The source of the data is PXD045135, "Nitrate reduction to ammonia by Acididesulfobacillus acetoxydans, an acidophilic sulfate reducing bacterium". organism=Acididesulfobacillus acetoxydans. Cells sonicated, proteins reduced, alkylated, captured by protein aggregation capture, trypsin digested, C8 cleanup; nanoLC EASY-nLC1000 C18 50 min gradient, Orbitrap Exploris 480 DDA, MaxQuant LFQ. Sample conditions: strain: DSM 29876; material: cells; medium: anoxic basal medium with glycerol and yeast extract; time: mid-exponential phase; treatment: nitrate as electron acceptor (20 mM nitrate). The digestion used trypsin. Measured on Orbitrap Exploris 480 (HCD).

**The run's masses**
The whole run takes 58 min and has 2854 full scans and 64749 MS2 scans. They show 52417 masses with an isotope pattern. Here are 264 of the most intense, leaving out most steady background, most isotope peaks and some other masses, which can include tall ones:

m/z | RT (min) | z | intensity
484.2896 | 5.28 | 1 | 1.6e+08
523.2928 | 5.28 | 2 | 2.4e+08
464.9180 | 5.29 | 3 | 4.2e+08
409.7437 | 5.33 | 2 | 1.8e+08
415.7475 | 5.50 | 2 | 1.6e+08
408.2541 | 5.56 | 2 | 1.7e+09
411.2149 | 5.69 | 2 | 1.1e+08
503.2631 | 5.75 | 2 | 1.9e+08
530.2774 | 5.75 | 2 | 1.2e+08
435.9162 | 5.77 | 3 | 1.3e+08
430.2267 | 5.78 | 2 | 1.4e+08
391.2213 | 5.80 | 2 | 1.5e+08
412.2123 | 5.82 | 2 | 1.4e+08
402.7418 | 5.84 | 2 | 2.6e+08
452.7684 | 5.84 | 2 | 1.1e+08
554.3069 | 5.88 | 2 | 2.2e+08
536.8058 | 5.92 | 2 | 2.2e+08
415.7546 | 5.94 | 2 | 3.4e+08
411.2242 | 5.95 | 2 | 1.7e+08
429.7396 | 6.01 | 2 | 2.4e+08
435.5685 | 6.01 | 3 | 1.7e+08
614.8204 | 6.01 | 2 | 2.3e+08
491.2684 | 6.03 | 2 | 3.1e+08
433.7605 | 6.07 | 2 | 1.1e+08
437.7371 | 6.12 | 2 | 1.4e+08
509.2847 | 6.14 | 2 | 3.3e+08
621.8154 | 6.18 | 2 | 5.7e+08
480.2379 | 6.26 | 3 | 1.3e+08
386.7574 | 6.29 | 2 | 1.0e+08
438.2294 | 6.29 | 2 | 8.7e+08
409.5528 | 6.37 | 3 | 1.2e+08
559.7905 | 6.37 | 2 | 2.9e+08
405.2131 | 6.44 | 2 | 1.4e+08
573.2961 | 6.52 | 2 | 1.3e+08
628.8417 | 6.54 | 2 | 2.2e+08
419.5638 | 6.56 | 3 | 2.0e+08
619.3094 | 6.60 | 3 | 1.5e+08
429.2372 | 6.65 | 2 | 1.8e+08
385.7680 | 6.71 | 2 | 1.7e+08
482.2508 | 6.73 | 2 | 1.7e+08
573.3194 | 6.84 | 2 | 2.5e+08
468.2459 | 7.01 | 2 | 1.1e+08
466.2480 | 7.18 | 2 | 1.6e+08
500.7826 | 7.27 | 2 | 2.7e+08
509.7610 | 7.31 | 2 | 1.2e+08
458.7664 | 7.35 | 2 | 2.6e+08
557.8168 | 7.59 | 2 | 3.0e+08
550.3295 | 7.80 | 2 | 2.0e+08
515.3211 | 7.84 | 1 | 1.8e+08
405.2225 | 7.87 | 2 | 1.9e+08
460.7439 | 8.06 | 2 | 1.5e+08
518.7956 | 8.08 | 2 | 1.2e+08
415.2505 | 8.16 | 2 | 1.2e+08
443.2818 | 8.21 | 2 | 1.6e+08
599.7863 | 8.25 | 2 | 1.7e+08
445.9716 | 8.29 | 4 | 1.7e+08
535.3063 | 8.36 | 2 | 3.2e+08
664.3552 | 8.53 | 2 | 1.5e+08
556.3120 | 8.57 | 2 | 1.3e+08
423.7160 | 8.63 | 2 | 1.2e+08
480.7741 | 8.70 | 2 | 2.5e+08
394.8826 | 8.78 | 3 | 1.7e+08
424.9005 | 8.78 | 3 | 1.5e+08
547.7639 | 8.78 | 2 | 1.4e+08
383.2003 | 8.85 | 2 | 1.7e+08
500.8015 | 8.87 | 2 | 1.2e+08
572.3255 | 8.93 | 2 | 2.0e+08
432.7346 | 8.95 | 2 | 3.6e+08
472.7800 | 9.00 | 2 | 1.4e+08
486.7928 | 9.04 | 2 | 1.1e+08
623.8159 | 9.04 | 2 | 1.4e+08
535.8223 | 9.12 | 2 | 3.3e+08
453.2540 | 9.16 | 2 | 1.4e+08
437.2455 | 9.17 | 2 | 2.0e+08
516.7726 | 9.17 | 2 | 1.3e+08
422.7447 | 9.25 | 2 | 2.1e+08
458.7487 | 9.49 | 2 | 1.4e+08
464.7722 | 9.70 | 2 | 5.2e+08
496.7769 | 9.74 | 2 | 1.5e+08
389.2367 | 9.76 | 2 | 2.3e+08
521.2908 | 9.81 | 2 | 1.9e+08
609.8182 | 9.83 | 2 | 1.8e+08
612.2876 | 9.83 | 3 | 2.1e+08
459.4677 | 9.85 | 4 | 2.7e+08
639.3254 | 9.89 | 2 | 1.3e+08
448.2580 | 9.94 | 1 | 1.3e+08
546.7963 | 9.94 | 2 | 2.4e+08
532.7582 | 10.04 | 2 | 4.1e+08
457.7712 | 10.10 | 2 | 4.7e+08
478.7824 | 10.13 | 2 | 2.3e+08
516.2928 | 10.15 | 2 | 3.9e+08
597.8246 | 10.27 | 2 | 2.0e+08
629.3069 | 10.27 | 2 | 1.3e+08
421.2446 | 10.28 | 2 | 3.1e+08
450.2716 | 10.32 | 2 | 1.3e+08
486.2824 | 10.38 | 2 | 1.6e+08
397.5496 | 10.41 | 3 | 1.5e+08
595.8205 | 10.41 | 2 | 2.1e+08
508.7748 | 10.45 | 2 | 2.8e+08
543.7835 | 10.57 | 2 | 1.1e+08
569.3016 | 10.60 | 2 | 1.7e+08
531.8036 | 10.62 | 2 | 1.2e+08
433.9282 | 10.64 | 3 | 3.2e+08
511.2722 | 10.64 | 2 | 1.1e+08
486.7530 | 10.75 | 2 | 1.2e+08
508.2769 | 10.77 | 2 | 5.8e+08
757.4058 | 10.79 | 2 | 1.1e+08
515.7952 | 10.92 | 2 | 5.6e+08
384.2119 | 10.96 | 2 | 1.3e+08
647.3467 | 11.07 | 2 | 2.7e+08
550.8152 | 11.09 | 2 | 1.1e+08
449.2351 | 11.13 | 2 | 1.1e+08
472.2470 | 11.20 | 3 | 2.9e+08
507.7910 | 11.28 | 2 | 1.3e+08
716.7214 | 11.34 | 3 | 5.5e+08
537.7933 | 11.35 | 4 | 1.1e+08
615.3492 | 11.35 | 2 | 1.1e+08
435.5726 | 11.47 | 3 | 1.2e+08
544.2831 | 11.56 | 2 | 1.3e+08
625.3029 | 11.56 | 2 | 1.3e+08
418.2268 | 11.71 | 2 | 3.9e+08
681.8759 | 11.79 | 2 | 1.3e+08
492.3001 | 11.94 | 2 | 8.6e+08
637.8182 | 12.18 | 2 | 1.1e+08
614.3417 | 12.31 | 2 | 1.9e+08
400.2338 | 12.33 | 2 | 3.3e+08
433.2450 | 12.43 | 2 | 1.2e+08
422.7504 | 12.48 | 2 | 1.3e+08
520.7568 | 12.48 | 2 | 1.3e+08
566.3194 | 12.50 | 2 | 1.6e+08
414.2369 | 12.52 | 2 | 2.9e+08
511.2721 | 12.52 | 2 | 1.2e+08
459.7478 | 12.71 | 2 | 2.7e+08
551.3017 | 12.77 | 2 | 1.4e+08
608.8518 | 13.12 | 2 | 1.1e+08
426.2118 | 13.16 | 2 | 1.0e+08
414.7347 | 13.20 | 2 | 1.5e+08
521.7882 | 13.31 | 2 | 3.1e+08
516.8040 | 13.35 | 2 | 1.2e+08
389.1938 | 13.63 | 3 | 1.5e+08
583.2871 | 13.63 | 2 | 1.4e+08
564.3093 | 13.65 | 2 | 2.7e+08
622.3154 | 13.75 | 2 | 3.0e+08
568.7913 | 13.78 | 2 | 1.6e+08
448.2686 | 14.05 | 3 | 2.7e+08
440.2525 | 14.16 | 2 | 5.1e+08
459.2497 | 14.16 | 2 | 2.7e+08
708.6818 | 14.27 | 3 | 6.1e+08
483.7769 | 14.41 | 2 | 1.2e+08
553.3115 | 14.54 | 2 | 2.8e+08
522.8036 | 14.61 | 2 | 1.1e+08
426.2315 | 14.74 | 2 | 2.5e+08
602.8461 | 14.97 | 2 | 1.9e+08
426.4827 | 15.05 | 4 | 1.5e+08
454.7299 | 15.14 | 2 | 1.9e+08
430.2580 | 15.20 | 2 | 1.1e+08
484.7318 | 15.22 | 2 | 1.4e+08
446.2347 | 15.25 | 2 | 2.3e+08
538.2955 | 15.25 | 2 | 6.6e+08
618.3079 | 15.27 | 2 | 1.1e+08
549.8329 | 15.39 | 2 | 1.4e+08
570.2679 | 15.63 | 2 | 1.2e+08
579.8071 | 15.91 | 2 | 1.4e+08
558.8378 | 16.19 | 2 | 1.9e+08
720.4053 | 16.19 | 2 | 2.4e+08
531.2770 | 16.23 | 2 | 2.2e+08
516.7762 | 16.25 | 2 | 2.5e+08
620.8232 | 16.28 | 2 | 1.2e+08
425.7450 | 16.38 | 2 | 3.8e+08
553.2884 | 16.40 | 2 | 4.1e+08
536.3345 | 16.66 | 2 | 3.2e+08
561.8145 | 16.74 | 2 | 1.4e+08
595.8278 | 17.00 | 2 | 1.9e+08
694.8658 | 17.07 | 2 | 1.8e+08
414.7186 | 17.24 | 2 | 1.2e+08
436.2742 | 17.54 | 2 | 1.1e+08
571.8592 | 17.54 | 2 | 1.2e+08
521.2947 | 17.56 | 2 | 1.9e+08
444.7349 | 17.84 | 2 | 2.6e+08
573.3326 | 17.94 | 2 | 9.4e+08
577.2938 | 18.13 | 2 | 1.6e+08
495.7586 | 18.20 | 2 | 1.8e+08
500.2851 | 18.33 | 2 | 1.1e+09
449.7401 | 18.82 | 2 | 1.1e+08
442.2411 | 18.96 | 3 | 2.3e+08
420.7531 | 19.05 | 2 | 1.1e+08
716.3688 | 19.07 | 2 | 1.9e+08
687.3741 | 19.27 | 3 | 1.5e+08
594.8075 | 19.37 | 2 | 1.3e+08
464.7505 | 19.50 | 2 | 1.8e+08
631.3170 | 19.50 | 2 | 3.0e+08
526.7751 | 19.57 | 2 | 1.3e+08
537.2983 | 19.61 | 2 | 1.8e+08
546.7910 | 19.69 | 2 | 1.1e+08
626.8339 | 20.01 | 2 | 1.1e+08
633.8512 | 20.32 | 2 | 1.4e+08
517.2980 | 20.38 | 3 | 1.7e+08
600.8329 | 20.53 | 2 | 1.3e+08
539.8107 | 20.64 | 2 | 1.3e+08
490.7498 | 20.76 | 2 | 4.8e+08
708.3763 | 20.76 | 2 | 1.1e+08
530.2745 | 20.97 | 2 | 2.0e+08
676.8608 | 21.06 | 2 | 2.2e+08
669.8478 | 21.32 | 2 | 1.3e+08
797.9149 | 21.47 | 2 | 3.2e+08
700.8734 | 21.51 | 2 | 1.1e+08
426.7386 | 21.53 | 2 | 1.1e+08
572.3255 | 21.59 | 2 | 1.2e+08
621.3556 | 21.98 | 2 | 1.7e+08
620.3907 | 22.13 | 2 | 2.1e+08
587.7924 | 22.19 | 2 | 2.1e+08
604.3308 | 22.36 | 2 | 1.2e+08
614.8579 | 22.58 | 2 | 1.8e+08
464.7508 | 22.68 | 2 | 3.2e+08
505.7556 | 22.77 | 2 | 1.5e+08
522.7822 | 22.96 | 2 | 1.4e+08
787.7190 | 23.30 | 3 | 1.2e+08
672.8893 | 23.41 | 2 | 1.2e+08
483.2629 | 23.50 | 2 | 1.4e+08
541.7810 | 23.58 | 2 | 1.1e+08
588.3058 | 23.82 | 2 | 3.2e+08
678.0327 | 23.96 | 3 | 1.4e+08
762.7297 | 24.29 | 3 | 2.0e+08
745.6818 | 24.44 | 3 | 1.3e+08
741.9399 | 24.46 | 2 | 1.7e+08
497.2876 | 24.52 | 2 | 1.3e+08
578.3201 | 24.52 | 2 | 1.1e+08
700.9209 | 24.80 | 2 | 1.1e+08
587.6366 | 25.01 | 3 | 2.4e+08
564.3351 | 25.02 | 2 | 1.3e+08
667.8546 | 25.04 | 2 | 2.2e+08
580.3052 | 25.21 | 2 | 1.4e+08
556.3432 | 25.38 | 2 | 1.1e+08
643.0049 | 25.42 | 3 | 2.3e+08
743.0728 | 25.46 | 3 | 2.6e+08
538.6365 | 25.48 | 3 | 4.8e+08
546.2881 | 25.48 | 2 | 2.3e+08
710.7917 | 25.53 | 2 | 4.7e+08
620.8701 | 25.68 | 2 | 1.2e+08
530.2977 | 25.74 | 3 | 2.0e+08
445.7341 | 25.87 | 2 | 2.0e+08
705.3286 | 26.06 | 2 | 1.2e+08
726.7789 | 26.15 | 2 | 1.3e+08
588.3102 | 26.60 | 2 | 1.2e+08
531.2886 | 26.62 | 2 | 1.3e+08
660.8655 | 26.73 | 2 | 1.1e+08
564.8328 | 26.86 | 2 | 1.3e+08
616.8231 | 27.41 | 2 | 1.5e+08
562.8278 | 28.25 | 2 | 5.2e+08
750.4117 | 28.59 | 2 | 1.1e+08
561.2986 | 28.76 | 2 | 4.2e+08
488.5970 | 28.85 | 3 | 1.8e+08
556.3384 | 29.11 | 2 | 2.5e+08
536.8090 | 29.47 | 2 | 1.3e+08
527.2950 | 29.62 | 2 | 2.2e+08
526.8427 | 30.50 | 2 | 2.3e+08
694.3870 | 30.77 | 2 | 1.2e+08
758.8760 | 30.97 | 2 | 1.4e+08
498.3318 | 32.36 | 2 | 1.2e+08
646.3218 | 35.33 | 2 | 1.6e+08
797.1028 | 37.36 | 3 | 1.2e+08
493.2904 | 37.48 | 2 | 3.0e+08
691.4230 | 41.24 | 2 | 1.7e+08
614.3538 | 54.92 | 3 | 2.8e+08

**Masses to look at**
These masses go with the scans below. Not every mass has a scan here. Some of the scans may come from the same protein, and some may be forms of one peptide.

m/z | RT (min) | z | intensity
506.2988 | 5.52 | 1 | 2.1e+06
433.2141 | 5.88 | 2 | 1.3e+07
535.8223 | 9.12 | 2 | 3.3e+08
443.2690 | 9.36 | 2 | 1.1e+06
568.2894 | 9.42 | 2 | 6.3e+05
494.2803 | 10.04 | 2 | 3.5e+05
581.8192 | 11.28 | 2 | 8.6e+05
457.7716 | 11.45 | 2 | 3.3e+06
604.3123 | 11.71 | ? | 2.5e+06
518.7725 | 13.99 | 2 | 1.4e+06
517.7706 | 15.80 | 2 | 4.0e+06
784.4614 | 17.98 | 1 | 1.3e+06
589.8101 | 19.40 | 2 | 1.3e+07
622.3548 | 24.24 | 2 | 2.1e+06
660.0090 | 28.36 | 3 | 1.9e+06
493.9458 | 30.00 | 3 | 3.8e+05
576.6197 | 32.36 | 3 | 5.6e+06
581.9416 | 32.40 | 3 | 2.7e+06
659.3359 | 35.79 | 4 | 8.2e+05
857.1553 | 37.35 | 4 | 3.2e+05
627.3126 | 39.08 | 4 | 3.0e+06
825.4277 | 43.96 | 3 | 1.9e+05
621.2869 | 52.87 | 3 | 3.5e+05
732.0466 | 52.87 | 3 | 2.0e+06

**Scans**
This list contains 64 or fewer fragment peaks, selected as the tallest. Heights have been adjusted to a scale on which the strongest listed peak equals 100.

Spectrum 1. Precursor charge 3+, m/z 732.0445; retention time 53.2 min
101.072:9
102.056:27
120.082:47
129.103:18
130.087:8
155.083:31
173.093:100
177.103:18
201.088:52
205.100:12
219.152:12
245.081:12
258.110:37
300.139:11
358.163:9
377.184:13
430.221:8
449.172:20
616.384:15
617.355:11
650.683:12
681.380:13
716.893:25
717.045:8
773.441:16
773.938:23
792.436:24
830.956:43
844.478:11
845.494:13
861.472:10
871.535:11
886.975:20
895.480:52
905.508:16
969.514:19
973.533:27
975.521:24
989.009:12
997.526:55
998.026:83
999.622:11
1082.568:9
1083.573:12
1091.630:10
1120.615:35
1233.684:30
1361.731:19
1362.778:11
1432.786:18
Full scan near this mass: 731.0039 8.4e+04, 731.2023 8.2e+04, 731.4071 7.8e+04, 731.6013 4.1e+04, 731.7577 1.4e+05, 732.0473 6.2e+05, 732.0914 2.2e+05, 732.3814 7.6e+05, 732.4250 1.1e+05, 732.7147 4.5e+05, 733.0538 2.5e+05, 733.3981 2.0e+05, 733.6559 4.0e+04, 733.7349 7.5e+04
Annotated peaks: Imm-Q = 101.072 | Imm-E = 102.056 | Imm-F = 120.082 | y1-H2O = 129.103 | y1-NH3 = 130.087 | a2 = 173.093 | int(GF-CO) = 177.103 | b2 = 201.088 | int(GF) = 205.100 | b3 = 258.110 | int(EDI) = 358.163 | int(GFED) = 449.172 | y5 = 616.384 | y10(2+) = 617.355 | y11(2+) = 681.380 | y12(2+) = 716.893 | y13(2+) = 773.441 | y13(2+) iso1 = 773.938 | y14(2+) = 830.956 | y7 = 844.478 | y15-NH3(2+) = 886.975 | y15(2+) = 895.480 | y8 = 973.533 | y17-NH3(2+) = 989.009 | y17(2+) = 997.526 | y17(2+) iso1 = 998.026 | y9 = 1120.615 | y10 = 1233.684 | y11 = 1361.731 | y12 = 1432.786
Sequence: AEGFEDIAQLFEEVARIEK
Reliability: secure

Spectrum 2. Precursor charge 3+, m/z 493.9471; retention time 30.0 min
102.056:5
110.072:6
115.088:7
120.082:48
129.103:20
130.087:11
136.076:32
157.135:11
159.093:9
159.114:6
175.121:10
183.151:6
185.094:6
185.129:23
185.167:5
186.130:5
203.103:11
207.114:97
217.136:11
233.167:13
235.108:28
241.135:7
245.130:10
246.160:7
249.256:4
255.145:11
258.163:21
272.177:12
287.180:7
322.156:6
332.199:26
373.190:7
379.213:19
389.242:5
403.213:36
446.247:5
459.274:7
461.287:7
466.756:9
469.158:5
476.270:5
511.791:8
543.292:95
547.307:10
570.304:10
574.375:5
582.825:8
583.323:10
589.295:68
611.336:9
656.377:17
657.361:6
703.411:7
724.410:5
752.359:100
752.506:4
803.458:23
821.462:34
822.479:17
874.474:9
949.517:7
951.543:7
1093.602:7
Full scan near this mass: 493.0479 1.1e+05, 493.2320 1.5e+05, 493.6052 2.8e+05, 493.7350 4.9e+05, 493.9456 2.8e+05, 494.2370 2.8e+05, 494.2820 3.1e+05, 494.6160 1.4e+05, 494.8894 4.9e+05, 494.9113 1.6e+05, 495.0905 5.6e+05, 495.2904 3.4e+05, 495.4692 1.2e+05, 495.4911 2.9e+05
Annotated peaks: Imm-E = 102.056 | Imm-F = 120.082 | y1-H2O = 129.103 | y1-NH3 = 130.087 | b2-H2O = 185.094 | b2 = 203.103 | y4 = 461.287 | y8(2+) = 476.270 | y9(2+) = 511.791 | y10(2+) = 547.307 | y5 = 574.375 | y11(2+) = 582.825 | y11(2+) iso1 = 583.323 | y6 = 703.411 | y8 = 951.543 | y10 = 1093.602
Sequence: TTIAAAFTELASRK
Reliability: probable

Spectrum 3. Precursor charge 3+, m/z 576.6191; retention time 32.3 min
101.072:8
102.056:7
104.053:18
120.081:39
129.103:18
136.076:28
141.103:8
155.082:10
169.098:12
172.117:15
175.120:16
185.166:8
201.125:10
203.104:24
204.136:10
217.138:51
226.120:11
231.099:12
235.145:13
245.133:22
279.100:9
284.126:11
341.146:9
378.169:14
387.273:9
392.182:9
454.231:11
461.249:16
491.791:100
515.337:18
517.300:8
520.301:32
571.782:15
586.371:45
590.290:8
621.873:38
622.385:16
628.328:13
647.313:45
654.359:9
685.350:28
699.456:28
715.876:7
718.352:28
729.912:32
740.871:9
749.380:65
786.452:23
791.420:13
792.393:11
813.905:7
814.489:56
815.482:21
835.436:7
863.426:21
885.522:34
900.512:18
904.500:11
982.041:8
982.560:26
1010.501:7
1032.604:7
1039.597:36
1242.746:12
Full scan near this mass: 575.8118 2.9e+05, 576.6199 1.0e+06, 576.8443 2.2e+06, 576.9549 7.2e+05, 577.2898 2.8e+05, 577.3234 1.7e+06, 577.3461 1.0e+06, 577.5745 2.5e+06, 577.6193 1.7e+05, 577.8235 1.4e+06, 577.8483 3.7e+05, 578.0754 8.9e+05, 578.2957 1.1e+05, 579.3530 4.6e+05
Annotated peaks: -
Sequence: no reliable match

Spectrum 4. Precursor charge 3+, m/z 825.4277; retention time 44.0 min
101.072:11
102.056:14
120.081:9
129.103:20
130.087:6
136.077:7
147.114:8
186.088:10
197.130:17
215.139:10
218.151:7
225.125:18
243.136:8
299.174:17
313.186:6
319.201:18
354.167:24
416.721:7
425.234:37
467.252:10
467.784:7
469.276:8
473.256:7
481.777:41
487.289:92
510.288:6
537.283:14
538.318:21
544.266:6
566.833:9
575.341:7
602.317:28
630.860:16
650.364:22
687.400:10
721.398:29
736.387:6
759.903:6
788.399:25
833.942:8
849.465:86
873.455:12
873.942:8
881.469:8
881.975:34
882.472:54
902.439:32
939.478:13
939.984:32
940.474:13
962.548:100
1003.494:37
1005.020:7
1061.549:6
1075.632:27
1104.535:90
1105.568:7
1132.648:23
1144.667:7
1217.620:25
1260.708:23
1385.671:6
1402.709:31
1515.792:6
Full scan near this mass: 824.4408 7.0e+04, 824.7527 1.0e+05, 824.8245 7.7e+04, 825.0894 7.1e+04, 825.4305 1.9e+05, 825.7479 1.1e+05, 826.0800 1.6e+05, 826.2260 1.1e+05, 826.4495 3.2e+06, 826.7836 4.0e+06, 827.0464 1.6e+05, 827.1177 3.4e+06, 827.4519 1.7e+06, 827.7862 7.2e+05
Annotated peaks: -
Sequence: unknown

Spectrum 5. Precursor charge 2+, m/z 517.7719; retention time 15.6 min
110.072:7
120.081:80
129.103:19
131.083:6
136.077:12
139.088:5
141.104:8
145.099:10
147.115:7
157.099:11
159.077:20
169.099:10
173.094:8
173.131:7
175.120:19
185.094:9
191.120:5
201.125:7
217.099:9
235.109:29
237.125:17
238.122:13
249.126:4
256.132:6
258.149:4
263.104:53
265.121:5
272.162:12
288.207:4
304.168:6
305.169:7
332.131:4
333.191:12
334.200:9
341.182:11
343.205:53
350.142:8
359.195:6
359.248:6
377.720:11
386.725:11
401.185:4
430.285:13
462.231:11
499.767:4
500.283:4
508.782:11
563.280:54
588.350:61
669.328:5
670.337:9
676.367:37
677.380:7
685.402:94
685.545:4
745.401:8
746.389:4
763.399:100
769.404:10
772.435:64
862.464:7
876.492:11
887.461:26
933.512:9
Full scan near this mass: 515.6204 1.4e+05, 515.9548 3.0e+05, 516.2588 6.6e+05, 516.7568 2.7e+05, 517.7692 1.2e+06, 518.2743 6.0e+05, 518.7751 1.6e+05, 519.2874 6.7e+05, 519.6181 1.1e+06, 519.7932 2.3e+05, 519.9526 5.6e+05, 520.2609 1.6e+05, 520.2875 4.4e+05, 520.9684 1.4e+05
Annotated peaks: Imm-F = 120.081 | int(PA-CO) = 141.104 | int(SP-CO) = 157.099 | int(PA) = 169.099 | y1 = 175.120 | int(SP) = 185.094 | a2 = 235.109 | int(SPA-H2O) = 238.122 | int(SPA) = 256.132 | b2 = 263.104 | y2 = 288.207 | y7-H2O(2+) = 334.200 | y7(2+) = 343.205 | y8-H2O(2+) = 377.720 | y8(2+) = 386.725 | y5-NH3 = 500.283 | y6 = 588.350 | y7 = 685.402 | y8 = 772.435 | y9 = 887.461
Sequence: FDSPASAAIR
Reliability: secure
Likely co-fragmented peptide: TGLSLTESAR [z=2] - b2 = 159.077 | b3 = 272.162 | y3 = 333.191 | b4 = 359.195 | y4 = 462.231 | y5 = 563.280 | y6 = 676.367 | y7 = 763.399

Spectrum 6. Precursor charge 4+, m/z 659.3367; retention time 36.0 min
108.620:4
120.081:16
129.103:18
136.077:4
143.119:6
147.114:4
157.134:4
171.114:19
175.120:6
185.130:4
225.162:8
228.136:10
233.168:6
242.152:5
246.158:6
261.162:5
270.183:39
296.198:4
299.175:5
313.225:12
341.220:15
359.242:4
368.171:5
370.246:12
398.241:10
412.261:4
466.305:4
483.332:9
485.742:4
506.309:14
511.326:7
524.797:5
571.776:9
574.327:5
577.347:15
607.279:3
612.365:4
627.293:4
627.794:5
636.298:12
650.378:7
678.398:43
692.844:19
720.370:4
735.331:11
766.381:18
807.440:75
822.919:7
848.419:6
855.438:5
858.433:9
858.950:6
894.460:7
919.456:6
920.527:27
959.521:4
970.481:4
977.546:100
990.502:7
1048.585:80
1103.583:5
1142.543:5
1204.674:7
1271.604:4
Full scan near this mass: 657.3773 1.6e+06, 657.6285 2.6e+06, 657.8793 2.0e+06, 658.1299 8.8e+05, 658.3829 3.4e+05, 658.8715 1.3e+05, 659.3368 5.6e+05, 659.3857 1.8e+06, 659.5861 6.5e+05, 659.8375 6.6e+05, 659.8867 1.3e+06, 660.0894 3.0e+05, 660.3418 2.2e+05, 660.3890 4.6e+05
Annotated peaks: Imm-F = 120.081 | y1-H2O = 129.103 | Imm-Y = 136.077 | y1 = 147.114 | b6(2+) = 368.171 | y8(2+) = 485.742 | y10(2+) = 571.776 | b5 = 607.279 | y11-H2O(2+) = 627.293 | y11-NH3(2+) = 627.794 | y11(2+) = 636.298 | y12(2+) = 692.844 | b6 = 735.331 | y13(2+) = 766.381 | y14(2+) = 822.919 | b7 = 848.419 | y7 = 855.438 | y15(2+) = 858.433 | b8 = 919.456 | y8 = 970.481 | b9 = 990.502 | b10 = 1103.583 | y10 = 1142.543 | y11 = 1271.604
Sequence: KEGYEQLAALFLETADNEKEHAK
Reliability: secure

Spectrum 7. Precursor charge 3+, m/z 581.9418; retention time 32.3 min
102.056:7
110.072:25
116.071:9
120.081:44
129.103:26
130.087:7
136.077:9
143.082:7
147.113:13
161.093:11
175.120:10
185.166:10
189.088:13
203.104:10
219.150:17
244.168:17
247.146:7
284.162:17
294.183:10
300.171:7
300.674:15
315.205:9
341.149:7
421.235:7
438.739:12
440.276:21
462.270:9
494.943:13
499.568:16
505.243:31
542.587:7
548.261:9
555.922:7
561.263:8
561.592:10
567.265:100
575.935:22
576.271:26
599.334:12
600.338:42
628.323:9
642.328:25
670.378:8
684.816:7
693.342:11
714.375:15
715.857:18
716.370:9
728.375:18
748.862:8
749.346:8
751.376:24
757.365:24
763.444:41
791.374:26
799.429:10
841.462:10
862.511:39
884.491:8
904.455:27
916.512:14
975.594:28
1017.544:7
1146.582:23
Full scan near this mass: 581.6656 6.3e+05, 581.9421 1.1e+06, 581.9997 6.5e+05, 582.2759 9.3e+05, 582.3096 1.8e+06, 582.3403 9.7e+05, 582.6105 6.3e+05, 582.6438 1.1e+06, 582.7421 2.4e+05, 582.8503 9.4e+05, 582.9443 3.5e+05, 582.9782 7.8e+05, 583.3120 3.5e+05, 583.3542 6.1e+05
Annotated peaks: -
Sequence: no confident match

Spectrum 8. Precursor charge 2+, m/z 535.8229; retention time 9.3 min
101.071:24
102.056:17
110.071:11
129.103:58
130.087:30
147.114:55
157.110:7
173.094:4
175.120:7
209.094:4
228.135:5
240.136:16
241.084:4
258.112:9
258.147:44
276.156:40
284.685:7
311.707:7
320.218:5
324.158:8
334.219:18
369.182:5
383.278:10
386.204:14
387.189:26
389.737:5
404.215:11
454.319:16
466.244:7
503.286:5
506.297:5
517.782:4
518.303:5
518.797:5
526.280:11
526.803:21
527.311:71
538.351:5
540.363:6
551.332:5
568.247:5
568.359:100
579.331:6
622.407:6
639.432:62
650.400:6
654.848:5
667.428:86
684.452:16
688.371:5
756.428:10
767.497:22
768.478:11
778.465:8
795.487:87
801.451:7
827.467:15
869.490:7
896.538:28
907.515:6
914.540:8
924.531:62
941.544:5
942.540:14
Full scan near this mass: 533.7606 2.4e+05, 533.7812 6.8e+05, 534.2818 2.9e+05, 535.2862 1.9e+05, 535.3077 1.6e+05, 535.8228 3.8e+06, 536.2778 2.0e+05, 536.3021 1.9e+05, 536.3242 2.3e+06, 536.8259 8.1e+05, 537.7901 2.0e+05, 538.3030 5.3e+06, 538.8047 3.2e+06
Annotated peaks: Imm-Q = 101.071 | Imm-E = 102.056 | y1-H2O = 129.103 | y1-NH3 = 130.087 | y1 = 147.114 | int(VQ) = 228.135 | int(QE) = 258.112 | y2-H2O = 258.147 | y2 = 276.156 | b5(2+) = 284.685 | b6(2+) = 334.219 | b3 = 383.278 | y3-H2O = 386.204 | y3-NH3 = 387.189 | b7-NH3(2+) = 389.737 | y3 = 404.215 | b4 = 454.319 | y4 = 503.286 | parent-NH3(2+) = 527.311 | a5 = 540.363 | b5-NH3 = 551.332 | b5 = 568.359 | a6 = 639.432 | b6-NH3 = 650.400 | b6 = 667.428 | y6 = 688.371 | a7 = 767.497 | b7-NH3 = 778.465 | b7 = 795.487 | y7 = 801.451 | a8 = 896.538 | y8 = 914.540 | b8 = 924.531
Sequence: RLLANVQEK
Reliability: secure

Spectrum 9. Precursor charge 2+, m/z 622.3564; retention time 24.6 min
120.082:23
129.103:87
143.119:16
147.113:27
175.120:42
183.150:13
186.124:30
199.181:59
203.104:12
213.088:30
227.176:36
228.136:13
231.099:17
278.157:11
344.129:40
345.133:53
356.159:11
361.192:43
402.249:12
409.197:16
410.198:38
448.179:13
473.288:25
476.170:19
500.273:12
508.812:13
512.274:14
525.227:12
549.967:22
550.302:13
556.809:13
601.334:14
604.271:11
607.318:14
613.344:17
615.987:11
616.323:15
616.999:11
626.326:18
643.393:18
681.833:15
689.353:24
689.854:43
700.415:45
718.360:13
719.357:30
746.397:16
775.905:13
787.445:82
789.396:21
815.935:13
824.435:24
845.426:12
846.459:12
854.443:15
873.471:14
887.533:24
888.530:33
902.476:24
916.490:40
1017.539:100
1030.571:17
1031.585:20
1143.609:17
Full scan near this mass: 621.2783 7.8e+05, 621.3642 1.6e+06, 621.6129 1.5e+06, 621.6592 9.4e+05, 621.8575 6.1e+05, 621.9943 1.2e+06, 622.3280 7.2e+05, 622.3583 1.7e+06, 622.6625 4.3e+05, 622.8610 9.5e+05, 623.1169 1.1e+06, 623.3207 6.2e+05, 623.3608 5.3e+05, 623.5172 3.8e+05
Annotated peaks: y1 = 175.120 | a2 = 199.181 | b2 = 227.176 | int(GGL) = 228.136 | y4 = 402.249 | y5 = 473.288 | y12-H2O(2+) = 556.809 | y7 = 643.393 | y8 = 700.415 | y9 = 787.445 | y10 = 916.490 | y11 = 1017.539
Sequence: LLTESGGLAGLGR
Reliability: secure

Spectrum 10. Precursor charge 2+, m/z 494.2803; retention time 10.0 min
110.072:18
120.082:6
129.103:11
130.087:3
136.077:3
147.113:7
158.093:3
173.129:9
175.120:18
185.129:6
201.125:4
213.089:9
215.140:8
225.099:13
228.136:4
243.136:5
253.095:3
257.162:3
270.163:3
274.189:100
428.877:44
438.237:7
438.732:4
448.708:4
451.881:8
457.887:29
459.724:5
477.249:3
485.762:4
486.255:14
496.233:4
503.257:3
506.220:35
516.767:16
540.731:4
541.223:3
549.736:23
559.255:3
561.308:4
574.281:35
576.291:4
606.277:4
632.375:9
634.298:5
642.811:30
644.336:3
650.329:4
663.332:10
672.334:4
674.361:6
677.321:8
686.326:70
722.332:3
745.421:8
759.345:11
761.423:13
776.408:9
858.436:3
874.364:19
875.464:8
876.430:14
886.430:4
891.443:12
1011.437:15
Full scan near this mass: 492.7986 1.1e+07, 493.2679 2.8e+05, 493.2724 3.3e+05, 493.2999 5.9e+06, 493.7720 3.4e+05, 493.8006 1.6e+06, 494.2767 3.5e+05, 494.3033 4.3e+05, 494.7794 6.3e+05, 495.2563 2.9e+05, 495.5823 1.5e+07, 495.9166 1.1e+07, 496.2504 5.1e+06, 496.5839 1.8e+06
Annotated peaks: y1-H2O = 129.103 | y1-NH3 = 130.087 | y1 = 147.113 | y2-NH3 = 201.125 | a2 = 215.140 | b2 = 243.136 | parent-NH3(2+) = 485.762 | y6 = 561.308 | y8 = 745.421
Sequence: LEALQAGSAK
Reliability: probable

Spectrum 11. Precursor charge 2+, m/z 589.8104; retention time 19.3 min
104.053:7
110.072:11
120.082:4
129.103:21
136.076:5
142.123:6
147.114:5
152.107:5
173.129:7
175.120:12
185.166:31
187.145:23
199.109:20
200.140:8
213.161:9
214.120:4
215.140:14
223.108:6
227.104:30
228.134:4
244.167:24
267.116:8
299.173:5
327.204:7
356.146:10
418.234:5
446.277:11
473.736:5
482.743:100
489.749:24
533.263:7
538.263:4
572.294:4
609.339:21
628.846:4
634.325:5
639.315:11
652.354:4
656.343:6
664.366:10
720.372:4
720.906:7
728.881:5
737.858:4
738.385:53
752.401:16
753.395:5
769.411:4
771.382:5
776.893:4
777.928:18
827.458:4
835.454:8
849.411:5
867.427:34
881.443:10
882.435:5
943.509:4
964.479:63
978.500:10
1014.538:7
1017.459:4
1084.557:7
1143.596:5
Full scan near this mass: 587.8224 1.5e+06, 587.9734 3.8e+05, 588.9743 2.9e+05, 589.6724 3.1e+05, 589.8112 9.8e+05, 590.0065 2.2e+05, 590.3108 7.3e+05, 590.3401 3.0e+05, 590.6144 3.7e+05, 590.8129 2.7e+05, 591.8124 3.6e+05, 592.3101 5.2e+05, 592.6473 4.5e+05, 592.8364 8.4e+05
Annotated peaks: Imm-Y = 136.076 | y1 = 175.120 | a2 = 187.145 | int(TP) = 199.109 | b2 = 215.140 | int(PE) = 227.104 | int(PEE) = 356.146 | y4 = 446.277 | y8-H2O(2+) = 473.736 | y8(2+) = 482.743 | y9(2+) = 533.263 | y5 = 609.339 | y6-H2O = 720.372 | y6 = 738.385 | y7-H2O = 849.411 | y7 = 867.427 | y8 = 964.479
Sequence: LTPEEYGLTR
Reliability: secure

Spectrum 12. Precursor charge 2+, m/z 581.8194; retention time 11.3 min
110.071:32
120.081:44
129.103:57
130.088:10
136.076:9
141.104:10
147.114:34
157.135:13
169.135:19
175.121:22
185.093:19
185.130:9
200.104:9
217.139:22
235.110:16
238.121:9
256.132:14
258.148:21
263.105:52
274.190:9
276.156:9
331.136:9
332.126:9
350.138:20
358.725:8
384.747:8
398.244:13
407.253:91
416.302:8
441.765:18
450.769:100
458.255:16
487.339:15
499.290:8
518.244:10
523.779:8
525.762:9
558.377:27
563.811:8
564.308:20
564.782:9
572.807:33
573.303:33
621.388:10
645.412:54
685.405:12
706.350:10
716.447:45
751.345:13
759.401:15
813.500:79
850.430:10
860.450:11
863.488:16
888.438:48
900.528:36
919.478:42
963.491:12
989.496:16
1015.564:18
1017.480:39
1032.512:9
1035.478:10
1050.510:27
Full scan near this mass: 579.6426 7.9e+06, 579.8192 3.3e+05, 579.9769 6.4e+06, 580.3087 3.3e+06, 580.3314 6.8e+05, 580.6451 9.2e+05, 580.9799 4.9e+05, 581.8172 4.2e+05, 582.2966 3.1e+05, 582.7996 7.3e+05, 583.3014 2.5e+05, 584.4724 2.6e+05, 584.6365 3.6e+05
Relative to scan 5, this peptide measures about 128.10 Da heavier. The peaks in common include that scan's b2. Moved by the same mass, divided by the ion's charge: that scan's y2 to 416.302 (y3 here), y6 to 716.447 (y7 here), y7 to 813.500 (y8 here), y7(2+) to 407.253 (y8(2+) here), y8 to 900.528 (y9 here).
Annotated peaks: Imm-F = 120.081 | y1-H2O = 129.103 | y1-NH3 = 130.088 | y1 = 147.114 | int(AI-CO) = 157.135 | int(SP) = 185.093 | int(AI) = 185.130 | a2 = 235.110 | int(SPA-H2O) = 238.121 | int(SPA) = 256.132 | b2 = 263.105 | b3-H2O = 332.126 | b3 = 350.138 | y7(2+) = 358.725 | y8-H2O(2+) = 398.244 | y8(2+) = 407.253 | y3 = 416.302 | y9-H2O(2+) = 441.765 | y9(2+) = 450.769 | y4 = 487.339 | y5 = 558.377 | parent-H2O(2+) = 572.807 | parent-NH3(2+) = 573.303 | y6 = 645.412 | y7 = 716.447 | y8 = 813.500 | y9 = 900.528 | y10 = 1015.564
Sequence: FDSPASAAIRK
Reliability: secure

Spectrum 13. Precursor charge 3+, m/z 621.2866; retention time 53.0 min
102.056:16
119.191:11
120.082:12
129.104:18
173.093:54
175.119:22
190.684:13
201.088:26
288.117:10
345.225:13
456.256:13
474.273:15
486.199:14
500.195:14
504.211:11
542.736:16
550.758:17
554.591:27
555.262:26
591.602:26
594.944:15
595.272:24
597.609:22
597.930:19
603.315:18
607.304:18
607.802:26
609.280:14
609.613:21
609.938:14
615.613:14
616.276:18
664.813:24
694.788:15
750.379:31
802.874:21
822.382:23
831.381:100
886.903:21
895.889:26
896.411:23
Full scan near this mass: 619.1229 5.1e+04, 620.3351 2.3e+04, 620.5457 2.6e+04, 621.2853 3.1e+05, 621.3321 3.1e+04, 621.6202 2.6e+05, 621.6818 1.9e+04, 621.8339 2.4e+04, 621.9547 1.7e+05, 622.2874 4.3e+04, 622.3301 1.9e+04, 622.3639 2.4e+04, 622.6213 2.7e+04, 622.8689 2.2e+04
Annotated peaks: -
Sequence: unidentified

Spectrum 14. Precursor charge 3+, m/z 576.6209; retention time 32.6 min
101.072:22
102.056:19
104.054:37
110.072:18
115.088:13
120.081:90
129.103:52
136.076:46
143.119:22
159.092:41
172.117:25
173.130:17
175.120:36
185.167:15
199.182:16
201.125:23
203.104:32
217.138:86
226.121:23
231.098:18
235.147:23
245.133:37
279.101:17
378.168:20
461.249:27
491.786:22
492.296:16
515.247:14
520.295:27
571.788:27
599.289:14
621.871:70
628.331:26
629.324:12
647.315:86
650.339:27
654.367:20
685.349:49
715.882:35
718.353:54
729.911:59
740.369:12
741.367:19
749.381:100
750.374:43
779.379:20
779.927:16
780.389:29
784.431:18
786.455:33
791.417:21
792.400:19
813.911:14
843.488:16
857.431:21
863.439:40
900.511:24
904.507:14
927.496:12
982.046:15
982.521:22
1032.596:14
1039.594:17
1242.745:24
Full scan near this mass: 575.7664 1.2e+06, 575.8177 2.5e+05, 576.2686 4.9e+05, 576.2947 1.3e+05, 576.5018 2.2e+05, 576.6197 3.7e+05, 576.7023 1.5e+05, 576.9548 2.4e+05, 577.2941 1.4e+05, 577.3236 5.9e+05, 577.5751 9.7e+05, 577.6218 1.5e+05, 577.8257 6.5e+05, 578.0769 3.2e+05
Annotated peaks: -
Sequence: not identified

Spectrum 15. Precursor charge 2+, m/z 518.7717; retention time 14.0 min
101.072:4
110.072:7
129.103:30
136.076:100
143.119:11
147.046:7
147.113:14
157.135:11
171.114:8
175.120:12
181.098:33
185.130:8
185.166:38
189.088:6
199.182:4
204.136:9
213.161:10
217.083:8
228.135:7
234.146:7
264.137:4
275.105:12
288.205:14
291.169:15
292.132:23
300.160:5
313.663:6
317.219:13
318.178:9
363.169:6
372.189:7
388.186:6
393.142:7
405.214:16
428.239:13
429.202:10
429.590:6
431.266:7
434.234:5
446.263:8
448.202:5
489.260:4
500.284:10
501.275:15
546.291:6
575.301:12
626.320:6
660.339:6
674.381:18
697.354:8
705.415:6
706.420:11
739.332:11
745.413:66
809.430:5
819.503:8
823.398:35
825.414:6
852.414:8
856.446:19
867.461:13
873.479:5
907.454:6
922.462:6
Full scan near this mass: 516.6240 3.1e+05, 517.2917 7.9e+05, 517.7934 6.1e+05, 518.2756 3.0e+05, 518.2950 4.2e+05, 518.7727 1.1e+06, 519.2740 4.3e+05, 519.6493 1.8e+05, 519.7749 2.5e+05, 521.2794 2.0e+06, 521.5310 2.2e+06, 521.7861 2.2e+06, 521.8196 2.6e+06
Annotated peaks: Imm-Q = 101.072 | y1-H2O = 129.103 | Imm-Y = 136.076 | y1 = 147.113 | y2 = 204.136 | a2 = 264.137 | b2-NH3 = 275.105 | b2 = 292.132 | y3 = 317.219 | b3 = 363.169 | y8-H2O(2+) = 428.239 | int(AVEE) = 429.202 | y4 = 446.263 | y5 = 575.301 | y6 = 674.381 | y7 = 745.413 | y8-NH3 = 856.446 | y8 = 873.479
Sequence: YQAVEELGK
Reliability: secure
Likely co-fragmented peptide: AVGLAHAGWR [z=2] - b2 = 171.114 | y1 = 175.120 | b3 = 228.135 | y4 = 489.260 | y5 = 626.320 | y6 = 697.354 | y8 = 867.461

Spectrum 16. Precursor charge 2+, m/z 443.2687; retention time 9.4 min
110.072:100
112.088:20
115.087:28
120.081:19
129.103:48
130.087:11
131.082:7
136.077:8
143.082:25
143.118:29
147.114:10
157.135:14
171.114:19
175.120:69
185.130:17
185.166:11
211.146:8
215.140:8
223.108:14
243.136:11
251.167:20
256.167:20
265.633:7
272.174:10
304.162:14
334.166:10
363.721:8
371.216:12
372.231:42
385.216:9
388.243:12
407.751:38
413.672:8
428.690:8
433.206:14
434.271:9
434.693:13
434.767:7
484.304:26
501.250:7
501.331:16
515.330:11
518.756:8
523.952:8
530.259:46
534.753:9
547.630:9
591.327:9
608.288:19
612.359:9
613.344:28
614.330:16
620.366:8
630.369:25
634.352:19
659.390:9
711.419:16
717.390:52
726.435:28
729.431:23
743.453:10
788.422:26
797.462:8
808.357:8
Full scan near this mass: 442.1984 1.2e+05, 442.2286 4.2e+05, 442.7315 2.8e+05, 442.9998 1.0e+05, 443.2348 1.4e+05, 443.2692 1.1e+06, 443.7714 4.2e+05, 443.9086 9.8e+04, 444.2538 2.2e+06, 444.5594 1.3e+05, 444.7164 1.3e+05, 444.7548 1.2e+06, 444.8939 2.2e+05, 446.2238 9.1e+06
Annotated peaks: Imm-R-NH3 = 112.088 | a2 = 115.087 | b2 = 143.082 | y1 = 175.120 | y4(2+) = 251.167 | b3 = 256.167 | y6-NH3(2+) = 363.721 | y3-NH3 = 371.216 | y6(2+) = 372.231 | b4 = 385.216 | y3 = 388.243 | y7(2+) = 407.751 | y4-NH3 = 484.304 | y4 = 501.331 | y5-H2O = 612.359 | y5-NH3 = 613.344 | y5 = 630.369 | b7 = 711.419 | y6-NH3 = 726.435 | y6 = 743.453 | y7-NH3 = 797.462
Sequence: AALELGRR
Reliability: probable

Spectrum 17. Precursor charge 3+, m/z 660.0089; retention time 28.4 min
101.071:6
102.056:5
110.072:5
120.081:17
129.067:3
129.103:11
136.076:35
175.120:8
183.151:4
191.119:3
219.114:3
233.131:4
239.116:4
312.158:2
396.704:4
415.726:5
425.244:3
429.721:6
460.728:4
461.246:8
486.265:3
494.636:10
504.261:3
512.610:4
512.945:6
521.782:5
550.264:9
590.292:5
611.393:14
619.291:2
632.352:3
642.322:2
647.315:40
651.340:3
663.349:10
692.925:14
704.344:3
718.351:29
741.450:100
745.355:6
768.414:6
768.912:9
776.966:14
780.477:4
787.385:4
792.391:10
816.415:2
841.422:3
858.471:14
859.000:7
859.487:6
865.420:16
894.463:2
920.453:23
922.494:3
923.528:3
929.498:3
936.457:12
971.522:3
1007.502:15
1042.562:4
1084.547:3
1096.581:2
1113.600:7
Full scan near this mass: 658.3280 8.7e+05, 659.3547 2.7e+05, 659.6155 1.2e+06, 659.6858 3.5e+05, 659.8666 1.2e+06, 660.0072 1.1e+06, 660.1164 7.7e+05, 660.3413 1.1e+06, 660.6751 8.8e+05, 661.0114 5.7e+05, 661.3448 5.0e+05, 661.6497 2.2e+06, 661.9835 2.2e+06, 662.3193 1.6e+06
Annotated peaks: Imm-Q = 101.071 | Imm-E = 102.056 | Imm-F = 120.081 | y1 = 175.120 | b8(2+) = 429.721 | y4 = 461.246 | b9(2+) = 486.265 | b10(2+) = 521.782 | y5 = 590.292 | y6 = 647.315 | y7 = 718.351 | b7 = 745.355 | y8 = 865.420 | y9 = 936.457 | b9 = 971.522 | y10 = 1007.502 | b10 = 1042.562 | b11-NH3 = 1096.581 | b11 = 1113.600
Sequence: GSKTEQNLLAAFAGESQAR
Reliability: secure

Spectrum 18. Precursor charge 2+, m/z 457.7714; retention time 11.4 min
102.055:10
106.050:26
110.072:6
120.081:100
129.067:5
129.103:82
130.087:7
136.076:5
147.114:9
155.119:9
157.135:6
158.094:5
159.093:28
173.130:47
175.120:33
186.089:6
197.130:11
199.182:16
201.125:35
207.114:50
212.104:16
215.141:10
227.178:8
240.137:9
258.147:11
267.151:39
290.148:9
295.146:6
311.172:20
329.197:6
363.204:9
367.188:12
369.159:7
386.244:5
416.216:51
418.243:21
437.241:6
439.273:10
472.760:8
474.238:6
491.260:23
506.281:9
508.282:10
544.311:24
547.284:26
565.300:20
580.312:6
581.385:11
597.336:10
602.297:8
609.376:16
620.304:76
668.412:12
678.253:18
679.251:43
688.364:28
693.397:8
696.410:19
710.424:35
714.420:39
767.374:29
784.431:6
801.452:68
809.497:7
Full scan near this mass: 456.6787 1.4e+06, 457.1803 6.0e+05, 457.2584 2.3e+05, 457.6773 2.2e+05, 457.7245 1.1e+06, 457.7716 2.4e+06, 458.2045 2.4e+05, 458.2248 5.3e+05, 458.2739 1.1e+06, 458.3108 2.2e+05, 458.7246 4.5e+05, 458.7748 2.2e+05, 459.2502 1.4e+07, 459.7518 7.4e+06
Compared with scan 8, the neutral mass is about 156.10 Da lighter. Shared peaks include scan 8's y1, y6 and y7. Moved by the same mass: that scan's b3 to 227.178 (b2 here).
Annotated peaks: Imm-E = 102.055 | y1-H2O = 129.103 | y1-NH3 = 130.087 | y1 = 147.114 | a2 = 199.182 | b2 = 227.178 | y2-H2O = 258.147 | y6 = 688.364 | y7-NH3 = 784.431 | y7 = 801.452
Sequence: LLANVQEK
Reliability: probable

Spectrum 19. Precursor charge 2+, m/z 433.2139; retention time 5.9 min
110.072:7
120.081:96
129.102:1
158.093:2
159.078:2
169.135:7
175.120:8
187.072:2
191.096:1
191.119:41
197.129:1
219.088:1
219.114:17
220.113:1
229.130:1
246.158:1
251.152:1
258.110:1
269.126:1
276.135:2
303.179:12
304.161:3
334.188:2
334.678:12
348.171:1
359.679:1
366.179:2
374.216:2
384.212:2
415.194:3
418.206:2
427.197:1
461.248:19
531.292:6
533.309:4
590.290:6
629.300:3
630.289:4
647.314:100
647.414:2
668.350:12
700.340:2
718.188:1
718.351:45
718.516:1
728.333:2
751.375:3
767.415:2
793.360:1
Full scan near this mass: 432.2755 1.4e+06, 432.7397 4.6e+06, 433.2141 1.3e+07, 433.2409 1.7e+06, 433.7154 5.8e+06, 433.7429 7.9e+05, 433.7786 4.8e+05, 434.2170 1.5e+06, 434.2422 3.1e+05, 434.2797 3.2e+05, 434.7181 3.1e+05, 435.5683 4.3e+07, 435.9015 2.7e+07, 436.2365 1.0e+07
Compared with scan 17, the neutral mass is about 1112.59 Da lighter. Shared peaks include that scan's y1, y4, y5, y6 and y7.
Annotated peaks: Imm-F = 120.081 | y1-NH3 = 158.093 | int(GE-CO) = 159.078 | y1 = 175.120 | int(GE) = 187.072 | a2 = 191.119 | b2 = 219.114 | y2-NH3 = 229.130 | y2 = 246.158 | int(AGE) = 258.110 | b3 = 276.135 | y7(2+) = 359.679 | y3 = 374.216 | y4 = 461.248 | y5 = 590.290 | y6-H2O = 629.300 | y6-NH3 = 630.289 | y6 = 647.314 | y7-H2O = 700.340 | y7 = 718.351
Sequence: FAGESQAR
Reliability: secure

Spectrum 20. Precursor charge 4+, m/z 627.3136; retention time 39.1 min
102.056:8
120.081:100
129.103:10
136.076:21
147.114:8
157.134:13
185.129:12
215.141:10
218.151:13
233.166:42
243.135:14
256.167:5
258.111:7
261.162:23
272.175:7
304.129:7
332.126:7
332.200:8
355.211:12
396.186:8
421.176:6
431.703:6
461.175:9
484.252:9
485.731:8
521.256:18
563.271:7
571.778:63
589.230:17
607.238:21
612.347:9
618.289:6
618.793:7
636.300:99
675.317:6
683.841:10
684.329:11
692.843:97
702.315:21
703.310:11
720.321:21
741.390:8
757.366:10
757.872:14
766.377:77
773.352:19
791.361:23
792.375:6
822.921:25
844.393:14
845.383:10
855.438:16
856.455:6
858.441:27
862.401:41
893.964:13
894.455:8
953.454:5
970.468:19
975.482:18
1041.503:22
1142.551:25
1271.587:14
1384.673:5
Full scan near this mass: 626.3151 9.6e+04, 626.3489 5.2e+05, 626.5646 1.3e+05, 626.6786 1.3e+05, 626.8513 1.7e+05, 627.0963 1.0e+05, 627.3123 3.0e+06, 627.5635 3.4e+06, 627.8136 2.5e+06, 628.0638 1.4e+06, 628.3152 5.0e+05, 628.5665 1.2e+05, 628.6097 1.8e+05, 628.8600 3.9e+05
Compared with scan 6, the neutral mass is about 128.09 Da lighter. Shared peaks include scan 6's y10, y10(2+), y11, y11(2+), y12(2+), y13(2+), y14(2+) and y15(2+). Shifted by that mass: that scan's b6 to 607.238 (b5 here), b7 to 720.321 (b6 here), b8 to 791.361 (b7 here), b9 to 862.401 (b8 here), b10 to 975.482 (b9 here).
Annotated peaks: a1 = 102.056 | Imm-F = 120.081 | y1-H2O = 129.103 | Imm-Y = 136.076 | y1 = 147.114 | int(LA-CO) = 157.134 | int(LA) = 185.129 | int(LE-CO) = 215.141 | y2 = 218.151 | int(LF-CO) = 233.166 | int(LE) = 243.135 | int(LAA) = 256.167 | int(EQ) = 258.111 | int(LF) = 261.162 | b3-H2O = 332.126 | int(ALF) = 332.200 | y3 = 355.211 | int(YEQ) = 421.176 | b4-H2O = 461.175 | y4 = 484.252 | y8(2+) = 485.731 | y9(2+) = 521.256 | y10-NH3(2+) = 563.271 | y10(2+) = 571.778 | b5-H2O = 589.230 | b5 = 607.238 | y5 = 612.347 | y11(2+) = 636.300 | y12-H2O(2+) = 683.841 | y12-NH3(2+) = 684.329 | y12(2+) = 692.843 | b6-H2O = 702.315 | b6 = 720.321 | y6 = 741.390 | y13-H2O(2+) = 757.366 | y13-NH3(2+) = 757.872 | y13(2+) = 766.377 | b7-H2O = 773.352 | b7 = 791.361 | y14(2+) = 822.921 | b8-H2O = 844.393 | b8-NH3 = 845.383 | y7 = 855.438 | y15(2+) = 858.441 | b8 = 862.401 | y16(2+) = 893.964 | y8 = 970.468 | b9 = 975.482 | y9 = 1041.503 | y10 = 1142.551 | y11 = 1271.587 | y12 = 1384.673
Sequence: EGYEQLAALFLETADNEKEHAK
Reliability: secure

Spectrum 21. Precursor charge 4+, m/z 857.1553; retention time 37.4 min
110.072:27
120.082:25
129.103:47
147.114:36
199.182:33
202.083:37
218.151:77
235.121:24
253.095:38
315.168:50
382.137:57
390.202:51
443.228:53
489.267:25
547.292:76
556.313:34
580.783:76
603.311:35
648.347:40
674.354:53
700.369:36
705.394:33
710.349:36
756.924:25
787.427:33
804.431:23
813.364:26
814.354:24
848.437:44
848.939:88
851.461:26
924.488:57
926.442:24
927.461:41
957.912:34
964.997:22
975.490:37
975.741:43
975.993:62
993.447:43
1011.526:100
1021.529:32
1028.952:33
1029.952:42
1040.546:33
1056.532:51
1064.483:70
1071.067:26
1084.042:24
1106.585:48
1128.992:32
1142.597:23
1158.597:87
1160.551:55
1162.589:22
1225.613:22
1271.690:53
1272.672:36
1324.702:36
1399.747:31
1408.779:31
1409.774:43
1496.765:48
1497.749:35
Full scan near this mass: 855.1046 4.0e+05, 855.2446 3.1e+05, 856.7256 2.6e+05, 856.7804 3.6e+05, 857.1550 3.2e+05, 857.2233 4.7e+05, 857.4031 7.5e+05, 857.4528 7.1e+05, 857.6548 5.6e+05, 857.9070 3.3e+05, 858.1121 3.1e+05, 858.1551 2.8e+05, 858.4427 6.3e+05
Annotated peaks: Imm-H = 110.072 | y1-H2O = 129.103 | y1 = 147.114 | a2 = 199.182 | y2 = 218.151 | int(SNL) = 315.168 | y5 = 547.292 | y6 = 710.349 | b10-H2O = 924.488 | y16(2+) = 957.912 | y17(2+) = 993.447 | y18(2+) = 1028.952 | b11 = 1056.532 | y19(2+) = 1064.483 | y20(2+) = 1128.992
Sequence: LLNGIGDTASNLEAAAGGEHYEWTNMYPTMAK
Reliability: probable
Likely co-fragmented peptide: GTQAAVLVDRFHIPHISTGDMFR [z=3] - y7 = 813.364 | y8 = 926.442 | y10 = 1160.551 | b13 = 1408.779

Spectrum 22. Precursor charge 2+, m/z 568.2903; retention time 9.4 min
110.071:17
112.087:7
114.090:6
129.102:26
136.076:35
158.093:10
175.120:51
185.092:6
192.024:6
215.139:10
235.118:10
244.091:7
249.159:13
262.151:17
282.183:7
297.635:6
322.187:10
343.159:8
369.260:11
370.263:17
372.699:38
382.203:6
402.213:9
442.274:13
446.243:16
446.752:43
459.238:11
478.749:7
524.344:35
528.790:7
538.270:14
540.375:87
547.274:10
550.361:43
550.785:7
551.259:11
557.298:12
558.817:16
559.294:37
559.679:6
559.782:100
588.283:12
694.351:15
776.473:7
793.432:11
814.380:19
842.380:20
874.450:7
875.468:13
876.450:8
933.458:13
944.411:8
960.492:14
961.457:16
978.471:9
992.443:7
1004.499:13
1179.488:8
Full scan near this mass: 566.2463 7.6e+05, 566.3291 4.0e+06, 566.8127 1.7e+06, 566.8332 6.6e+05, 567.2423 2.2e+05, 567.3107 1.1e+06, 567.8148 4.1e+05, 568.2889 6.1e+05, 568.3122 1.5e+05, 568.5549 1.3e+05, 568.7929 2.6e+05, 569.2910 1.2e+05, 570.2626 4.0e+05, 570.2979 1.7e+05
Annotated peaks: Imm-H = 110.071 | Imm-R-NH3 = 112.087 | Imm-Y = 136.076 | y1-NH3 = 158.093 | y1 = 175.120 | a2 = 249.159 | y2 = 322.187 | y5(2+) = 372.699 | y3 = 459.238 | parent-NH3(2+) = 559.782 | y4 = 588.283 | b6 = 814.380 | y6-NH3 = 842.380 | a7 = 933.458 | b7-NH3 = 944.411 | b7 = 961.457
Sequence: YLDREHFR
Reliability: probable

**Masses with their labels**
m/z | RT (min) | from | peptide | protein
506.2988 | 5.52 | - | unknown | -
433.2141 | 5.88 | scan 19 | FAGESQAR | Ferritin- like diiron domain protein (A0A8S0WWG6)
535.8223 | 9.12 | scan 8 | RLLANVQEK | Ferritin- like diiron domain protein (A0A8S0WWG6)
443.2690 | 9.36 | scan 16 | AALELGRR | RadC-like JAB domain protein (A0A8S0W632)
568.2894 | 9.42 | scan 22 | YLDREHFR | RadC-like JAB domain protein (A0A8S0W632)
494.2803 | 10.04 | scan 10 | LEALQAGSAK | trpD
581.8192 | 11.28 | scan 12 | FDSPASAAIRK | CobQ/CobB/MinD/ParA nucleotide binding domain protein (A0A8S0WM81)
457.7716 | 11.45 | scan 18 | LLANVQEK | Ferritin- like diiron domain protein (A0A8S0WWG6)
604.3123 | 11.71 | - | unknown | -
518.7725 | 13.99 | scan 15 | YQAVEELGK | CobQ/CobB/MinD/ParA nucleotide binding domain protein (A0A8S0WM81)
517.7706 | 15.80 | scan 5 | FDSPASAAIR | CobQ/CobB/MinD/ParA nucleotide binding domain protein (A0A8S0WM81)
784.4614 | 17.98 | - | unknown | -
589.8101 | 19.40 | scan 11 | LTPEEYGLTR | trpD
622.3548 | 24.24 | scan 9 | LLTESGGLAGLGR | RadC-like JAB domain protein (A0A8S0W632)
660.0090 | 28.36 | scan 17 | GSKTEQNLLAAFAGESQAR | Ferritin- like diiron domain protein (A0A8S0WWG6)
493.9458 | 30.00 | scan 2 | TTIAAAFTELASRK | CobQ/CobB/MinD/ParA nucleotide binding domain protein (A0A8S0WM81)
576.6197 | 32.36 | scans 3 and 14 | unknown | -
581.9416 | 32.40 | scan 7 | unknown | -
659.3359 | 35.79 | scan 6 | KEGYEQLAALFLETADNEKEHAK | Ferritin- like diiron domain protein (A0A8S0WWG6)
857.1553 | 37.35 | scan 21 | LLNGIGDTASNLEAAAGGEHYEWTNMYPTMAK | Ferritin- like diiron domain protein (A0A8S0WWG6)
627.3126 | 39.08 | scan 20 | EGYEQLAALFLETADNEKEHAK | Ferritin- like diiron domain protein (A0A8S0WWG6)
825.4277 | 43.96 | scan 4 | unknown | -
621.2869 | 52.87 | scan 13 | unknown | -
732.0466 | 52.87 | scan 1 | AEGFEDIAQLFEEVARIEK | Ferritin- like diiron domain protein (A0A8S0WWG6)

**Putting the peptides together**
- Scans 1, 6, 8, 17, 18, 19, 20 and 21: 8 peptides of Ferritin- like diiron domain protein (DEACI_0923, A0A8S0WWG6). These scans cover residues 5-23, 35-57, 62-93, 97-115 and 123-131 of its 177 residues.
- Scans 2, 5, 12 and 15: 4 peptides of CobQ/CobB/MinD/ParA nucleotide binding domain protein (DEACI_1027, A0A8S0WM81). These scans cover residues 16-29, 80-88 and 303-313 of its 324 residues.
- Scans 9, 16 and 22: 3 peptides of RadC-like JAB domain protein (DEACI_0061, A0A8S0W632). These scans cover residues 53-65, 87-94 and 122-129 of its 227 residues.
- Scans 10 and 11: 2 peptides of Anthranilate phosphoribosyltransferase (trpD, A0A8S0WPN4). These scans cover residues 249-258 and 328-337 of its 341 residues.